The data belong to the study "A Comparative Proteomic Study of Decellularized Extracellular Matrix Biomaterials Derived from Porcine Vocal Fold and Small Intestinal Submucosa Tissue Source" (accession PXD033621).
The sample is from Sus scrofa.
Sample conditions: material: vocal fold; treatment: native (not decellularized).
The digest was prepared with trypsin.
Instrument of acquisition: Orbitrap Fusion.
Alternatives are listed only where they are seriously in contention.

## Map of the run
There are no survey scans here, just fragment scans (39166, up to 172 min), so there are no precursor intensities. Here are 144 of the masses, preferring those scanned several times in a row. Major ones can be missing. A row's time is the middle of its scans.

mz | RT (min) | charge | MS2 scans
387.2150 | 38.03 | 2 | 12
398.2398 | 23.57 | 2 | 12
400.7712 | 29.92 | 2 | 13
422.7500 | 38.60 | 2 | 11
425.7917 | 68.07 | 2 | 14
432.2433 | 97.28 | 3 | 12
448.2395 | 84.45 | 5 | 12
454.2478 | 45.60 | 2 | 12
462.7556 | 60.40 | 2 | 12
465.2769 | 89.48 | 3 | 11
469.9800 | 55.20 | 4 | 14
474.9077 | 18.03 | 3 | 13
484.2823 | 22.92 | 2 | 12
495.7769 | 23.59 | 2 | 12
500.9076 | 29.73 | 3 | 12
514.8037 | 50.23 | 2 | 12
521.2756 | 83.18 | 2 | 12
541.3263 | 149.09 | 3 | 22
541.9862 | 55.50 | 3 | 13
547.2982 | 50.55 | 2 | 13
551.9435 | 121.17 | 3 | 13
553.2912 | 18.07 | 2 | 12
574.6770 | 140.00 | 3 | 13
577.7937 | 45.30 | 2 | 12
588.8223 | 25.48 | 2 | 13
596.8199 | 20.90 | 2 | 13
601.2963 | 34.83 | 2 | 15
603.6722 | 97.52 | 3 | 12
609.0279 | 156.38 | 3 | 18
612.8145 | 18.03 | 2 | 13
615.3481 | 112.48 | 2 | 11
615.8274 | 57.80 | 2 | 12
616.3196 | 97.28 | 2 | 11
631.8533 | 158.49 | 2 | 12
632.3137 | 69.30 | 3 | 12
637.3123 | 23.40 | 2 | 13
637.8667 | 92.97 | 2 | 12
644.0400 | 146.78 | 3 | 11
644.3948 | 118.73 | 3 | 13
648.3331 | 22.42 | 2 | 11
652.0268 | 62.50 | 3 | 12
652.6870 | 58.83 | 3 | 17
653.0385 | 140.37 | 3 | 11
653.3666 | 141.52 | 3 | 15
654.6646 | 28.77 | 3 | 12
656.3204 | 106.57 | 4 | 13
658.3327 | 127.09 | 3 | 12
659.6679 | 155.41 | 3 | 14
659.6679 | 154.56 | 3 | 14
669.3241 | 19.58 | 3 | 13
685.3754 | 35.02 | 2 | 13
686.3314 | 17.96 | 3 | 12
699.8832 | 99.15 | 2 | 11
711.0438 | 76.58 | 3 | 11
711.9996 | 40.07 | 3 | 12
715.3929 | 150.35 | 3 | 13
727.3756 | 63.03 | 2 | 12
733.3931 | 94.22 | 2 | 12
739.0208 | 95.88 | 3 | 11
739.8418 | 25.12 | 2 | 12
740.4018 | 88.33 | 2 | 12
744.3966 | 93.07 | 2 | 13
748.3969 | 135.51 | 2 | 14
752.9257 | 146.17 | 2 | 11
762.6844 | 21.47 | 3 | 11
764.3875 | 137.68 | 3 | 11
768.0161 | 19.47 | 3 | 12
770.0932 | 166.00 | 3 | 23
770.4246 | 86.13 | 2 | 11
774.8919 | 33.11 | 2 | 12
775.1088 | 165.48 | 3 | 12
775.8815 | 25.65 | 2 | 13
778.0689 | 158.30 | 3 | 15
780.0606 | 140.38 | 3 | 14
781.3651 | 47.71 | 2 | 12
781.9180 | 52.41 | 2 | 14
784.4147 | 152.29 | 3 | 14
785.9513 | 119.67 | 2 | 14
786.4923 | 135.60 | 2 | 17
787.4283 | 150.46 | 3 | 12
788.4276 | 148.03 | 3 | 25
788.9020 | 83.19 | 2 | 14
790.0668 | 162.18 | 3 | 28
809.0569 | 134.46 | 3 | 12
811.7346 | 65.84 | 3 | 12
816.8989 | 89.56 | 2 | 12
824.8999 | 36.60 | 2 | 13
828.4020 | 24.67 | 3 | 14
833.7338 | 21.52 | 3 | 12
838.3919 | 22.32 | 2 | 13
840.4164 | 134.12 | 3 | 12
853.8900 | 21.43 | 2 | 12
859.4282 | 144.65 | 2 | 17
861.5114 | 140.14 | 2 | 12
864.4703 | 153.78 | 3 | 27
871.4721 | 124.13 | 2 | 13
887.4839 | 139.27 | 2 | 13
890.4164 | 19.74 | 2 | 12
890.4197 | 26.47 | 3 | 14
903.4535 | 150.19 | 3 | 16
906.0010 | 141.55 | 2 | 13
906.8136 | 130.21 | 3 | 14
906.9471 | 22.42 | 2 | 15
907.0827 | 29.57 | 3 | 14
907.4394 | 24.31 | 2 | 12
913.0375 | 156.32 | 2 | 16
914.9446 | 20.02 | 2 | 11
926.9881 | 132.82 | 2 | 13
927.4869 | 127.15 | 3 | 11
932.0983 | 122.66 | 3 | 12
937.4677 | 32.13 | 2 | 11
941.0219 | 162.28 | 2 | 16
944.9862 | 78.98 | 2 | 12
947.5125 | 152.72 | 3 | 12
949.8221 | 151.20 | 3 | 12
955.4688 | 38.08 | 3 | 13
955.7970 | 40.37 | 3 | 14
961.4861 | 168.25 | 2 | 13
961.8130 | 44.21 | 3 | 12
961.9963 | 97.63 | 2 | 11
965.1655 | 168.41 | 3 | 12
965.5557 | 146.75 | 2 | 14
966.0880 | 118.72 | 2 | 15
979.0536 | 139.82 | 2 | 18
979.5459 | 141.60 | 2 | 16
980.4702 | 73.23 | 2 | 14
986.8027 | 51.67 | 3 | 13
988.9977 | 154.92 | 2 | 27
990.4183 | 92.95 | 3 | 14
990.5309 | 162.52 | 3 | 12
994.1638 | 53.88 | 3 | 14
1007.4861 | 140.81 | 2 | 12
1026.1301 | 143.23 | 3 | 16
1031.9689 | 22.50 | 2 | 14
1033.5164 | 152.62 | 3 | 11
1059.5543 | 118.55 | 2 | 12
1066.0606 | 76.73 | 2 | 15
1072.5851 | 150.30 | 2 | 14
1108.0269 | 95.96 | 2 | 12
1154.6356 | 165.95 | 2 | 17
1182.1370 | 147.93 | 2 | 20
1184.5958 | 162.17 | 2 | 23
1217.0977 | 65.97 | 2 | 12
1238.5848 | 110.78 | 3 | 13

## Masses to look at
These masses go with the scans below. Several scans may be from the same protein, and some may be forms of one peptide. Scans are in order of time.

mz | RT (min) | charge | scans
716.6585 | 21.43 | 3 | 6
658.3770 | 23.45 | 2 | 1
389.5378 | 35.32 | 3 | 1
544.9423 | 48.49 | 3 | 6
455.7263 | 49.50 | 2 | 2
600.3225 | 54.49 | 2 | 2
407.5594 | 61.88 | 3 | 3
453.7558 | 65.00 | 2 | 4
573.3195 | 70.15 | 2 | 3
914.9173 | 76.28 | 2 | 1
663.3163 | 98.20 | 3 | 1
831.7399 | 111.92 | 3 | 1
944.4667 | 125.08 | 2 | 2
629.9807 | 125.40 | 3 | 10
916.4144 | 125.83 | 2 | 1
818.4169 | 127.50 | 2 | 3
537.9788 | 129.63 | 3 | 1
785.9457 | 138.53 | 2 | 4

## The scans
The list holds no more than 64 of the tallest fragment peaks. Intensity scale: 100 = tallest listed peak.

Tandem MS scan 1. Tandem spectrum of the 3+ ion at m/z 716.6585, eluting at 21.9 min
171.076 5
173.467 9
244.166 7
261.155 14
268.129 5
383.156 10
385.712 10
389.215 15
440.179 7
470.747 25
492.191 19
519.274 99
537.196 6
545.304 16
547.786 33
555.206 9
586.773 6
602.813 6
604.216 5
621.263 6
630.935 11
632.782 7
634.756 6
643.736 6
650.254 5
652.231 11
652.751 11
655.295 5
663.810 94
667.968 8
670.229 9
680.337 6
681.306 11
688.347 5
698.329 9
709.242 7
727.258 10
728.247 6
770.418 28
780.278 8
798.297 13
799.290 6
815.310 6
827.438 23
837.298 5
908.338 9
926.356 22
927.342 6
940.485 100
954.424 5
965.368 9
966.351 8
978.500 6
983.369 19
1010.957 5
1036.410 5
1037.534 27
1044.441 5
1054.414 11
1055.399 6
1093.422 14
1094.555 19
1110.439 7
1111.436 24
Assignments: -
Candidate sequences: none found

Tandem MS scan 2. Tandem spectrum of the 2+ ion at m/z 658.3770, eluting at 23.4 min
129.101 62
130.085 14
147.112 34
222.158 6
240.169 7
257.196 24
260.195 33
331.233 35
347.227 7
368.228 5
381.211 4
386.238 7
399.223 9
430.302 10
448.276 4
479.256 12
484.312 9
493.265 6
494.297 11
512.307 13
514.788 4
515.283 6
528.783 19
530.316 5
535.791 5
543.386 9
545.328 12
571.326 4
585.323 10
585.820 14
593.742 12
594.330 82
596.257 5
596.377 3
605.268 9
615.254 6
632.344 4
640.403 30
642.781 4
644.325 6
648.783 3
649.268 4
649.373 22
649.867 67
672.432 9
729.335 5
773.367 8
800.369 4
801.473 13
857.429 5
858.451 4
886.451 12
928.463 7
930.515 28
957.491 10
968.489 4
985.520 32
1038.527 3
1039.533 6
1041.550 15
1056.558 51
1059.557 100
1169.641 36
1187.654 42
Assignments: y1-H2O (129.101); y1-NH3 (130.085); y1 (147.112); b2-NH3 (240.169); b2 (257.196); y2 (260.195); y3 (331.233); b3-H2O (368.228); b3 (386.238); y4 (430.302); b8++ (493.265); b4 (515.283); b9++ (528.783); y5 (543.386); b10++ (585.323); y10-NH3++ (585.820); y10++ (594.330); b5 (644.325); prec-H2O++ (649.373); prec-NH3++ (649.867); y6 (672.432); b6 (773.367); y7 (801.473); a7 (858.451); b7 (886.451); y8 (930.515); b8-NH3 (968.489); b8 (985.520); b9-NH3 (1039.533); y9-H2O (1041.550); b9 (1056.558); y9 (1059.557); b10 (1169.641); y10 (1187.654)
Candidate sequences:
1. KKEEEELVALK (0.99)
From: Troponin T, fast skeletal muscle (TNNT3, Q75NG9) (or a close relative)

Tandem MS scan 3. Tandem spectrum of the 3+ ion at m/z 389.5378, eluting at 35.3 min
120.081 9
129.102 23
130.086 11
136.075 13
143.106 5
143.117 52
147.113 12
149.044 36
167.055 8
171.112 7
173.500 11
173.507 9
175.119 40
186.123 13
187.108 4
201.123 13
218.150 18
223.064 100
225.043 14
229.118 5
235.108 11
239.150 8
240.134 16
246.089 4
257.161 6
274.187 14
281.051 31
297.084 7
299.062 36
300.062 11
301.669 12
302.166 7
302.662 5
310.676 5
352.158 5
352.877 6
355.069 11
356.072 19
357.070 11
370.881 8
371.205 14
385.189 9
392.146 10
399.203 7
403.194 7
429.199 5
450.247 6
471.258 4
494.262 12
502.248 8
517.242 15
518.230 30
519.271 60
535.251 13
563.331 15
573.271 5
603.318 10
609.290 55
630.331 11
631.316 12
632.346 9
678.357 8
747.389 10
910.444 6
Assignments: b2-H2O++ (120.081); imm. Y (136.075); y1 (175.119); b2-H2O (239.150); b2-NH3 (240.134); b2 (257.161); y2 (274.187); y3-NH3 (371.205); b3-NH3 (403.194); y4-NH3 (502.248); b4-H2O (517.242); y4 (519.271); b4 (535.251); y7 (910.444)
Candidate sequences:
1. QKYDIMNVR (0.99)
From: a variant or close relative of Troponin T, fast skeletal muscle (TNNT3, Q75NG9)

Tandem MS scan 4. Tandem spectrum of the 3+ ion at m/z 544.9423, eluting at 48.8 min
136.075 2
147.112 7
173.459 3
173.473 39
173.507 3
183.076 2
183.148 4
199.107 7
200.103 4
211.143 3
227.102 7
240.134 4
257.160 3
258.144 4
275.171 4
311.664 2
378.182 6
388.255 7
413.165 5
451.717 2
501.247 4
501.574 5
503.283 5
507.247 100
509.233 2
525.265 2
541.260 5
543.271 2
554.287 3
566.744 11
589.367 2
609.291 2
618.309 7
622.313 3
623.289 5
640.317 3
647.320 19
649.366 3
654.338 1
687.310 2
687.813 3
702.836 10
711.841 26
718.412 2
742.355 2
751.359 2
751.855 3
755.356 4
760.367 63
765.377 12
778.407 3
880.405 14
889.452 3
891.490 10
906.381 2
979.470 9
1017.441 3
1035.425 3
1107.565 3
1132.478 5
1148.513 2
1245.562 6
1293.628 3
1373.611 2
Assignments: y1 (147.112); a2 (183.148); internal PE-CO (199.107); b2 (211.143); internal PE (227.102); y2-H2O (257.160); y2-NH3 (258.144); y2 (275.171); y3 (388.255); internal PEGE (413.165); y4 (503.283); y13+++ (507.247); internal PEGEK (541.260); y9++ (554.287); y5 (618.309); b11++ (623.289); y11++ (647.320); b6 (654.338); y12-H2O++ (702.836); y12++ (711.841); y13-H2O++ (751.359); y13-NH3++ (751.855); y13++ (760.367); y6 (765.377); y7 (880.405); y8 (979.470); y9 (1107.565); b11 (1245.562); y11 (1293.628)
Candidate sequences:
1. IPEGEKVDFDDIQK (0.99)
From: Troponin T, fast skeletal muscle (TNNT3, Q75NG9)

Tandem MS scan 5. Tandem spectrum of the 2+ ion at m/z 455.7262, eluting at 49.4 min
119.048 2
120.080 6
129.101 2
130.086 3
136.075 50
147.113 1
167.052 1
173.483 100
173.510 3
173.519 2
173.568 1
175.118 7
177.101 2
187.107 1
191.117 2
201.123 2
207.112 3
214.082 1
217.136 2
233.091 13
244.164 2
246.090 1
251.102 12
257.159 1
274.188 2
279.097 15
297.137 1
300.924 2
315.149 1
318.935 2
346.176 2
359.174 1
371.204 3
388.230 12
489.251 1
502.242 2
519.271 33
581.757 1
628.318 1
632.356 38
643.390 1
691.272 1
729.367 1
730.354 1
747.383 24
Against scan 3, this peptide measures about 256.15 Da lighter. Shared peaks include scan 3's y1, y2 and y4. Moved by the same mass: scan 3's b4 to 279.097 (b2 here).
Assignments: imm. Y (136.075); y1 (175.118); internal MN (246.090); a2 (251.102); y2-NH3 (257.159); y2 (274.188); b2 (279.097); internal IMN (359.174); y3-NH3 (371.204); y3 (388.230); y4-NH3 (502.242); y4 (519.271); y5 (632.356); y6-H2O (729.367); y6-NH3 (730.354); y6 (747.383)
Candidate sequences:
1. YDIMNVR (0.99)
From: a variant or close relative of Troponin T, fast skeletal muscle (TNNT3, Q75NG9)

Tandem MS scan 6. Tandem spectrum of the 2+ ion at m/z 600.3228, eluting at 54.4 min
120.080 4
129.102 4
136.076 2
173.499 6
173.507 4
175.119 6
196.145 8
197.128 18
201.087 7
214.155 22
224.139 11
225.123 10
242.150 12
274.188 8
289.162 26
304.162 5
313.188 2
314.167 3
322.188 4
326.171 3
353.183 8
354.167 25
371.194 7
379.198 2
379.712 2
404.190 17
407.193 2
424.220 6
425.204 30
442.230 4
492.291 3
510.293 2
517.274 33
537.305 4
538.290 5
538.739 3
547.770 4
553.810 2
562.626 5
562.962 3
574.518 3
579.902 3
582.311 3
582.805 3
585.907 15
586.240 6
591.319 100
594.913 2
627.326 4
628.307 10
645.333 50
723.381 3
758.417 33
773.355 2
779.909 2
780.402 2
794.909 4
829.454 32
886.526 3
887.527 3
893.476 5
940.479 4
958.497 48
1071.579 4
Assignments: y1 (175.119); internal EA (201.087); a2 (214.155); b2-H2O (224.139); b2-NH3 (225.123); b2 (242.150); y3 (289.162); internal ALQ (313.188); y6-H2O++ (314.167); b3-H2O (353.183); b3-NH3 (354.167); b3 (371.194); y7++ (379.712); y4 (404.190); b4-H2O (424.220); b4-NH3 (425.204); b4 (442.230); y5 (517.274); b5-H2O (537.305); b5-NH3 (538.290); prec-H2O++ (591.319); y6-H2O (627.326); y6-NH3 (628.307); y6 (645.333); y7 (758.417); y8 (829.454); b8-H2O (893.476); y9-H2O (940.479); y9 (958.497); y10 (1071.579)
Candidate sequences:
1. QLEALQLDGGR (0.99)
From: Keratin, type II cytoskeletal 7 (A0A4X1WC36) (or a close relative)

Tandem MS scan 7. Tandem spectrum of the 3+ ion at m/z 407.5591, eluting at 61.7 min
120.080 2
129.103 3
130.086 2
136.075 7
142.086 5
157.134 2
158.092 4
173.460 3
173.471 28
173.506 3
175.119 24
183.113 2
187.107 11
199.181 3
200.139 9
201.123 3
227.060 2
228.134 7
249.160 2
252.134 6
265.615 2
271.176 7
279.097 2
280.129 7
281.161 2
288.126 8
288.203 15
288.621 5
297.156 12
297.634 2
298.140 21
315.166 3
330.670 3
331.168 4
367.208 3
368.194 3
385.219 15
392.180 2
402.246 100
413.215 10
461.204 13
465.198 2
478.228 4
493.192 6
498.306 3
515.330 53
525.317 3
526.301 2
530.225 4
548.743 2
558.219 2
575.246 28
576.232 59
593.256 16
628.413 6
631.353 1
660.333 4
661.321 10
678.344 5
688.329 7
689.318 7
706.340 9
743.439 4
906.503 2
Assignments: imm. Y (136.075); y1-NH3 (158.092); y1 (175.119); internal IN-CO (200.139); internal IN (228.134); y2-NH3 (271.176); internal YD (279.097); b4-H2O++ (288.126); y2 (288.203); b4-NH3++ (288.621); b2-H2O (297.156); b2-NH3 (298.140); b2 (315.166); y3-NH3 (385.219); internal YDI (392.180); y3 (402.246); b3-NH3 (461.204); internal K(+58.01)YD (465.198); b3 (478.228); y4-NH3 (498.306); y4 (515.330); b4-H2O (575.246); b4-NH3 (576.232); b4 (593.256); y5 (628.413); a5 (678.344); b5-H2O (688.329); b5-NH3 (689.318); b5 (706.340); y6 (743.439); y7 (906.503)
Candidate sequences:
1. QK(+58.01)YDIINLR (0.75)
2. anything else (0.25)
From: Troponin T, fast skeletal muscle (TNNT3, Q75NG9), if the peptide is right

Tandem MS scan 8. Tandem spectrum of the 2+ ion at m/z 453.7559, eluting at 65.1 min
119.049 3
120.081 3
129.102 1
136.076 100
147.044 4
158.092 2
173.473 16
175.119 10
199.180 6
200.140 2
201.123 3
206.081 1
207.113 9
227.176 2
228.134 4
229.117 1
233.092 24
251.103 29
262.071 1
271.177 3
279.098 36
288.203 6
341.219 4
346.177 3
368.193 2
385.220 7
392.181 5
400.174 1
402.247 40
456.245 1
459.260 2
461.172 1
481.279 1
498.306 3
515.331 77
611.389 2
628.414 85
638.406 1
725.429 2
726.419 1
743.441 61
Assignments: imm. Y (136.076); y1-NH3 (158.092); y1 (175.119); internal II-CO (199.180); internal IN-CO (200.140); internal DI-CO (201.123); internal II (227.176); internal IN (228.134); internal DI (229.117); a2 (251.103); y2-NH3 (271.177); b2 (279.098); y2 (288.203); internal IIN (341.219); y3-NH3 (385.220); b3 (392.181); y3 (402.247); internal DIIN (456.245); y4-NH3 (498.306); y4 (515.331); y5-NH3 (611.389); y5 (628.414); y6-H2O (725.429); y6-NH3 (726.419); y6 (743.441)
Candidate sequences:
1. YDIINLR (0.99)
From: Troponin T, fast skeletal muscle (TNNT3, Q75NG9)

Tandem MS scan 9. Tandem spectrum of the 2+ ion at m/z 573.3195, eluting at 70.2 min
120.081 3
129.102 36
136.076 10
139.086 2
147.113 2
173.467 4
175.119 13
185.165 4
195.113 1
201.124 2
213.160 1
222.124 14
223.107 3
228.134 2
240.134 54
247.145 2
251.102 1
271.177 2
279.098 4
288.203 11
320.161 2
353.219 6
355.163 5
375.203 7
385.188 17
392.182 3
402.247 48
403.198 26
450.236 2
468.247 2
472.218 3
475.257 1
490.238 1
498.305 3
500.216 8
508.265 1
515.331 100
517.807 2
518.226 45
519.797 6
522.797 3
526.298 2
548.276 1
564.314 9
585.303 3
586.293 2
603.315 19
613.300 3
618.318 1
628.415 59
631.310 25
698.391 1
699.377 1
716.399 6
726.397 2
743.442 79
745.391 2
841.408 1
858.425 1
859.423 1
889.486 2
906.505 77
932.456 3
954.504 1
Against scan 8, this peptide measures about 239.13 Da heavier. The peaks in common include that scan's y1, y2, y3, y4, y5 and y6. Shifted by that mass: that scan's b2 to 518.226 (b4 here), b3 to 631.310 (b5 here).
Assignments: imm. Y (136.076); y1 (175.119); b2-H2O (222.124); b2-NH3 (223.107); internal IN (228.134); b2 (240.134); b4-NH3++ (251.102); y2-NH3 (271.177); internal YD (279.098); y2 (288.203); a3 (375.203); b3-H2O (385.188); internal YDI (392.182); y3 (402.247); b3 (403.198); y4-NH3 (498.305); b4-H2O (500.216); y4 (515.331); y8++ (517.807); b4 (518.226); prec-H2O++ (564.314); a5 (603.315); b5-H2O (613.300); y5 (628.415); b5 (631.310); y6 (743.442); b7-NH3 (841.408); y7-NH3 (889.486); y7 (906.505)
Candidate sequences:
1. (-17.03)-QKYDIINLR (0.99)
From: Troponin T, fast skeletal muscle (TNNT3, Q75NG9)

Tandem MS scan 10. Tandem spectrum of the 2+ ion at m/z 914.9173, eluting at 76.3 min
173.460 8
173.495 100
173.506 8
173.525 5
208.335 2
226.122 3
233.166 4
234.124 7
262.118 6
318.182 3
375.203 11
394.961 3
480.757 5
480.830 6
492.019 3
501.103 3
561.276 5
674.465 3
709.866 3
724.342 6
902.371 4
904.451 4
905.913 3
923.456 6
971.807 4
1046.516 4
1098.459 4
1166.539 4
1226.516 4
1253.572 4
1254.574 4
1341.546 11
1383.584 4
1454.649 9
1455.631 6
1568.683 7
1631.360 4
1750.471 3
Assignments: a2 (234.124); b2 (262.118); b3 (375.203); y5 (561.276); y6 (724.342); prec-H2O++ (905.913); y9 (1098.459); y10 (1226.516); y11 (1341.546); y12 (1454.649)
Candidate sequences:
1. NFILDQC(+58.01)NVYNSGQR (0.99)
From: Heterogeneous nuclear ribonucleoprotein U-like protein 2 (A0A4X1VK55)

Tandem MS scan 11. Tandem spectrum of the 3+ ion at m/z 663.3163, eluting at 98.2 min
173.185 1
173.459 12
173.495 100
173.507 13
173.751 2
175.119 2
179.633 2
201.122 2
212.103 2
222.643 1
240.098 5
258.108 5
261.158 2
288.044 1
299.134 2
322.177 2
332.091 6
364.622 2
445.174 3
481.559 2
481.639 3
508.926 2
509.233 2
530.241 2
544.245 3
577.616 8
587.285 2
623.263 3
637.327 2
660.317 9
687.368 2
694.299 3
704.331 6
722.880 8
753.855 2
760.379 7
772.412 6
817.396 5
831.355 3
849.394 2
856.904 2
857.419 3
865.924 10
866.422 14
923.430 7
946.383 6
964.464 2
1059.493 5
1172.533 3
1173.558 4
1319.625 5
Assignments: y1 (175.119); b3-H2O (240.098); b3 (258.108); internal PNS (299.134); y8++ (530.241); y14+++ (577.616); y4 (623.263); y10++ (660.317); y5 (694.299); y12++ (760.379); y13++ (817.396); y6 (831.355); y14-H2O++ (856.904); y14-NH3++ (857.419); y14++ (865.924); y14++ isotope (866.422); y15++ (923.430); y7 (946.383); y10 (1319.625)
Candidate sequences:
1. AADPNSIFLIDHAWTC(+58.01)R (0.99)
From: Tubulin--tyrosine ligase-like protein 12 (A0A480VQ00)

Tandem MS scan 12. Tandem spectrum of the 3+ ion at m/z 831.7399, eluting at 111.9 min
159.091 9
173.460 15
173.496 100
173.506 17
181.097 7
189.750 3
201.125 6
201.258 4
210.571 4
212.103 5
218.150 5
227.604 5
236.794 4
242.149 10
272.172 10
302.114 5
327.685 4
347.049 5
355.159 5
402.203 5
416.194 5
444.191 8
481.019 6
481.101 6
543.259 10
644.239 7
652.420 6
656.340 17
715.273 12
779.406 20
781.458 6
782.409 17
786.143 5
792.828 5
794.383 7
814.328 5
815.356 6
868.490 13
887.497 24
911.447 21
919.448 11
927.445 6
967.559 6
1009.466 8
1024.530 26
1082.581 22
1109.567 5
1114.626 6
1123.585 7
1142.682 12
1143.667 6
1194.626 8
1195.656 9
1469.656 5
Assignments: imm. W (159.091); y2-NH3 (201.125); y2 (218.150); b2 (242.149); internal PEQ (355.159); b4 (543.259); b5 (656.340); internal PEQC(+58.01)QA (715.273); y7 (782.409); y8 (911.447); y16++ (919.448); y9 (1024.530); y10 (1123.585); y11 (1194.626); b12 (1469.656)
Candidate sequences:
1. LQWDIPEQC(+58.01)QAVIESSYQVAK (0.90)
From: Carnitine O-palmitoyltransferase 1, muscle isoform (CPT1B, Q8HY46)

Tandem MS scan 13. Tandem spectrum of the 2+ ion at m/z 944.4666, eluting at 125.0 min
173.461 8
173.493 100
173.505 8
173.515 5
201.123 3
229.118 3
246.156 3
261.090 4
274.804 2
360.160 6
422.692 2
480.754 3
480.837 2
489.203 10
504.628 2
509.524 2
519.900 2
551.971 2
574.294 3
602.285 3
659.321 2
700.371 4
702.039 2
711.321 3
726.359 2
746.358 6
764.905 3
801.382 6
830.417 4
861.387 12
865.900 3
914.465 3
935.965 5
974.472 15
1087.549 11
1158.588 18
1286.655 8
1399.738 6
Assignments: a2 (201.123); b2 (229.118); y2 (246.156); internal ME (261.090); b3 (360.160); b4 (489.203); a5 (574.294); b5 (602.285); y5 (659.321); y12++ (700.371); y6 (746.358); b7 (801.382); y14++ (830.417); y7 (861.387); b8 (914.465); prec-NH3++ (935.965); y8 (974.472); y9 (1087.549); y10 (1158.588); y11 (1286.655); y12 (1399.738)
Candidate sequences:
1. DLMELQALIDSHFEAR (0.99)
From: Troponin T, fast skeletal muscle (TNNT3, Q75NG9)

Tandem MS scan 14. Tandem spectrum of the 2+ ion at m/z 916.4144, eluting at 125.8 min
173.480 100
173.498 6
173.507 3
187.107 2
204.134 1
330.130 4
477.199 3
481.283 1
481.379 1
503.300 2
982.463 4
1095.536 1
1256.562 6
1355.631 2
Assignments: a2 (187.107); y2 (204.134); b3 (330.130); b4 (477.199); y4 (503.300); y8 (982.463); y9 (1095.536); y10 (1256.562); y11 (1355.631)
Candidate sequences:
1. DVDFVC(+58.01)ISDNYWLGK (0.99)
From: Cytosolic non-specific dipeptidase (CNDP2, F1SNL7)

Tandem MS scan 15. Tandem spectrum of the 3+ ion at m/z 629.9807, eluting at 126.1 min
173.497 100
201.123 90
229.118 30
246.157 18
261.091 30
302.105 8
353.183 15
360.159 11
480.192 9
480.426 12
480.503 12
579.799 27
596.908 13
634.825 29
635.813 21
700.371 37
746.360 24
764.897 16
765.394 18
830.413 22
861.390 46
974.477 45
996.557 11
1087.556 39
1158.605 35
The same neutral mass as scan 13, at another charge. Shared peaks include scan 13's y2, y6, y7, y8, y9, y10, y12++ and y14++.
Assignments: a2 (201.123); b2 (229.118); y2 (246.157); internal ME (261.091); b3 (360.159); y10++ (579.799); y11-H2O++ (634.825); y12++ (700.371); y6 (746.360); y13++ (764.897); y13++ isotope (765.394); y14++ (830.413); y7 (861.390); y8 (974.477); y9 (1087.556); y10 (1158.605)
Candidate sequences:
1. DLMELQALIDSHFEAR (0.99)
From: Troponin T, fast skeletal muscle (TNNT3, Q75NG9)

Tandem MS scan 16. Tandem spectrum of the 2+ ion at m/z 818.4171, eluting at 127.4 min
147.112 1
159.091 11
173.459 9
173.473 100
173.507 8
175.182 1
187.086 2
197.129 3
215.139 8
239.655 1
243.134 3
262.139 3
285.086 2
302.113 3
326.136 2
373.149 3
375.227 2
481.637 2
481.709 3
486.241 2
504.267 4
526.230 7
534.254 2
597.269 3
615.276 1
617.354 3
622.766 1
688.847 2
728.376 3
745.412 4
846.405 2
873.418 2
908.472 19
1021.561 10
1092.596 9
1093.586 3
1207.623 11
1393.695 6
Assignments: y1 (147.112); imm. W (159.091); a2 (215.139); b2 (243.134); y2 (262.139); internal WD (302.113); internal WDA (373.149); y3 (375.227); y4 (504.267); b4-H2O (526.230); internal YQLE (534.254); b5-H2O (597.269); b5 (615.276); y5 (617.354); y11-NH3++ (688.847); y6-NH3 (728.376); y6 (745.412); b7-H2O (873.418); y7 (908.472); y8 (1021.561); y9 (1092.596); y10 (1207.623); y11 (1393.695)
Candidate sequences:
1. ELWDALYQLEIDK (0.99)
From: Troponin T, fast skeletal muscle (TNNT3, Q75NG9)

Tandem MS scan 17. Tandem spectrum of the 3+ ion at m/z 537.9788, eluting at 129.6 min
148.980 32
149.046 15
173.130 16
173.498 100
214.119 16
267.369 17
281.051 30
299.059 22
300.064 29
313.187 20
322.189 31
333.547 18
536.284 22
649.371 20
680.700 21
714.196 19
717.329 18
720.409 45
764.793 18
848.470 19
Assignments: b2 (214.119); b3 (313.187); y2 (322.189); y4 (536.284); y5 (649.371); y6 (720.409); y7 (848.470)
Candidate sequences:
1. VNVIPAVAQAIVDFR (0.99)
From: Peptidase M20 domain containing 1 (PM20D1, A0A5G2QYA9)

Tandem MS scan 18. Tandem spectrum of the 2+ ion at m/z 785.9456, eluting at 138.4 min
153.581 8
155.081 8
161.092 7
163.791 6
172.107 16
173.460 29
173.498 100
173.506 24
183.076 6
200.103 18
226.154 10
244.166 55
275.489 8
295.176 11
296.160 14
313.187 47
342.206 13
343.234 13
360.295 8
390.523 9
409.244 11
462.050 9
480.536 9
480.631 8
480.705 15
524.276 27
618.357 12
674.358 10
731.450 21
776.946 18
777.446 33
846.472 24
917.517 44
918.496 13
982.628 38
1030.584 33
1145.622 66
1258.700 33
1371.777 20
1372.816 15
Assignments: a2 (172.107); b2-NH3 (183.076); b2 (200.103); y2-H2O (226.154); y2 (244.166); b3-H2O (295.176); b3-NH3 (296.160); b3 (313.187); y3 (343.234); b4-NH3 (409.244); b5-NH3 (524.276); y5 (618.357); y6 (731.450); prec-H2O++ (776.946); prec-NH3++ (777.446); y7 (846.472); y8 (917.517); y9 (1030.584); y10 (1145.622); y11 (1258.700); y12 (1371.777)
Candidate sequences:
1. QALLDLADLFQVPK (0.99)
From: Carnitine O-palmitoyltransferase 1, muscle isoform (CPT1B, Q8HY46)

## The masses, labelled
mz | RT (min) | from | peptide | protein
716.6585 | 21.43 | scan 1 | unknown | -
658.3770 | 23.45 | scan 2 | KKEEEELVALK | TNNT3 (or a close relative)
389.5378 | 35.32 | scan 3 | QKYDIMNVR | a variant or close relative of TNNT3
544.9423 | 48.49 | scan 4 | IPEGEKVDFDDIQK | TNNT3
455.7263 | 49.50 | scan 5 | YDIMNVR | a variant or close relative of TNNT3
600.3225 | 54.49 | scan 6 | QLEALQLDGGR | Keratin, type II cytoskeletal 7 (A0A4X1WC36) (or a close relative)
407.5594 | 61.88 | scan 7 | QK(+58.01)YDIINLR (uncertain) | TNNT3, if the peptide is right
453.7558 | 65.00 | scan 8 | YDIINLR | TNNT3
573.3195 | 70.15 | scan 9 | (-17.03)-QKYDIINLR | TNNT3
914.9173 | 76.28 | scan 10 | NFILDQC(+58.01)NVYNSGQR | Heterogeneous nuclear ribonucleoprotein U-like protein 2 (A0A4X1VK55)
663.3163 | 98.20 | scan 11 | AADPNSIFLIDHAWTC(+58.01)R | Tubulin--tyrosine ligase-like protein 12 (A0A480VQ00)
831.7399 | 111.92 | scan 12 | LQWDIPEQC(+58.01)QAVIESSYQVAK | CPT1B
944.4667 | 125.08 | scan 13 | DLMELQALIDSHFEAR | TNNT3
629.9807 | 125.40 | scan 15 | DLMELQALIDSHFEAR | TNNT3
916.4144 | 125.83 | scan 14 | DVDFVC(+58.01)ISDNYWLGK | CNDP2
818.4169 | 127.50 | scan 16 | ELWDALYQLEIDK | TNNT3
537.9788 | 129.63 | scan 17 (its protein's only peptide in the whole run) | VNVIPAVAQAIVDFR | PM20D1 (rests on one peptide)
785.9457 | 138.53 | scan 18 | QALLDLADLFQVPK | CPT1B

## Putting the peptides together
- Scans 2, 3, 4, 5, 8, 9, 13, 15 and 16: 8 peptides of Troponin T, fast skeletal muscle (TNNT3, Q75NG9) or of its close relatives. Scan 7 may belong here too.
- Scans 12 and 18: 2 peptides of Carnitine O-palmitoyltransferase 1, muscle isoform (CPT1B, Q8HY46). These scans cover residues 518-538 and 756-769 of its 772 residues.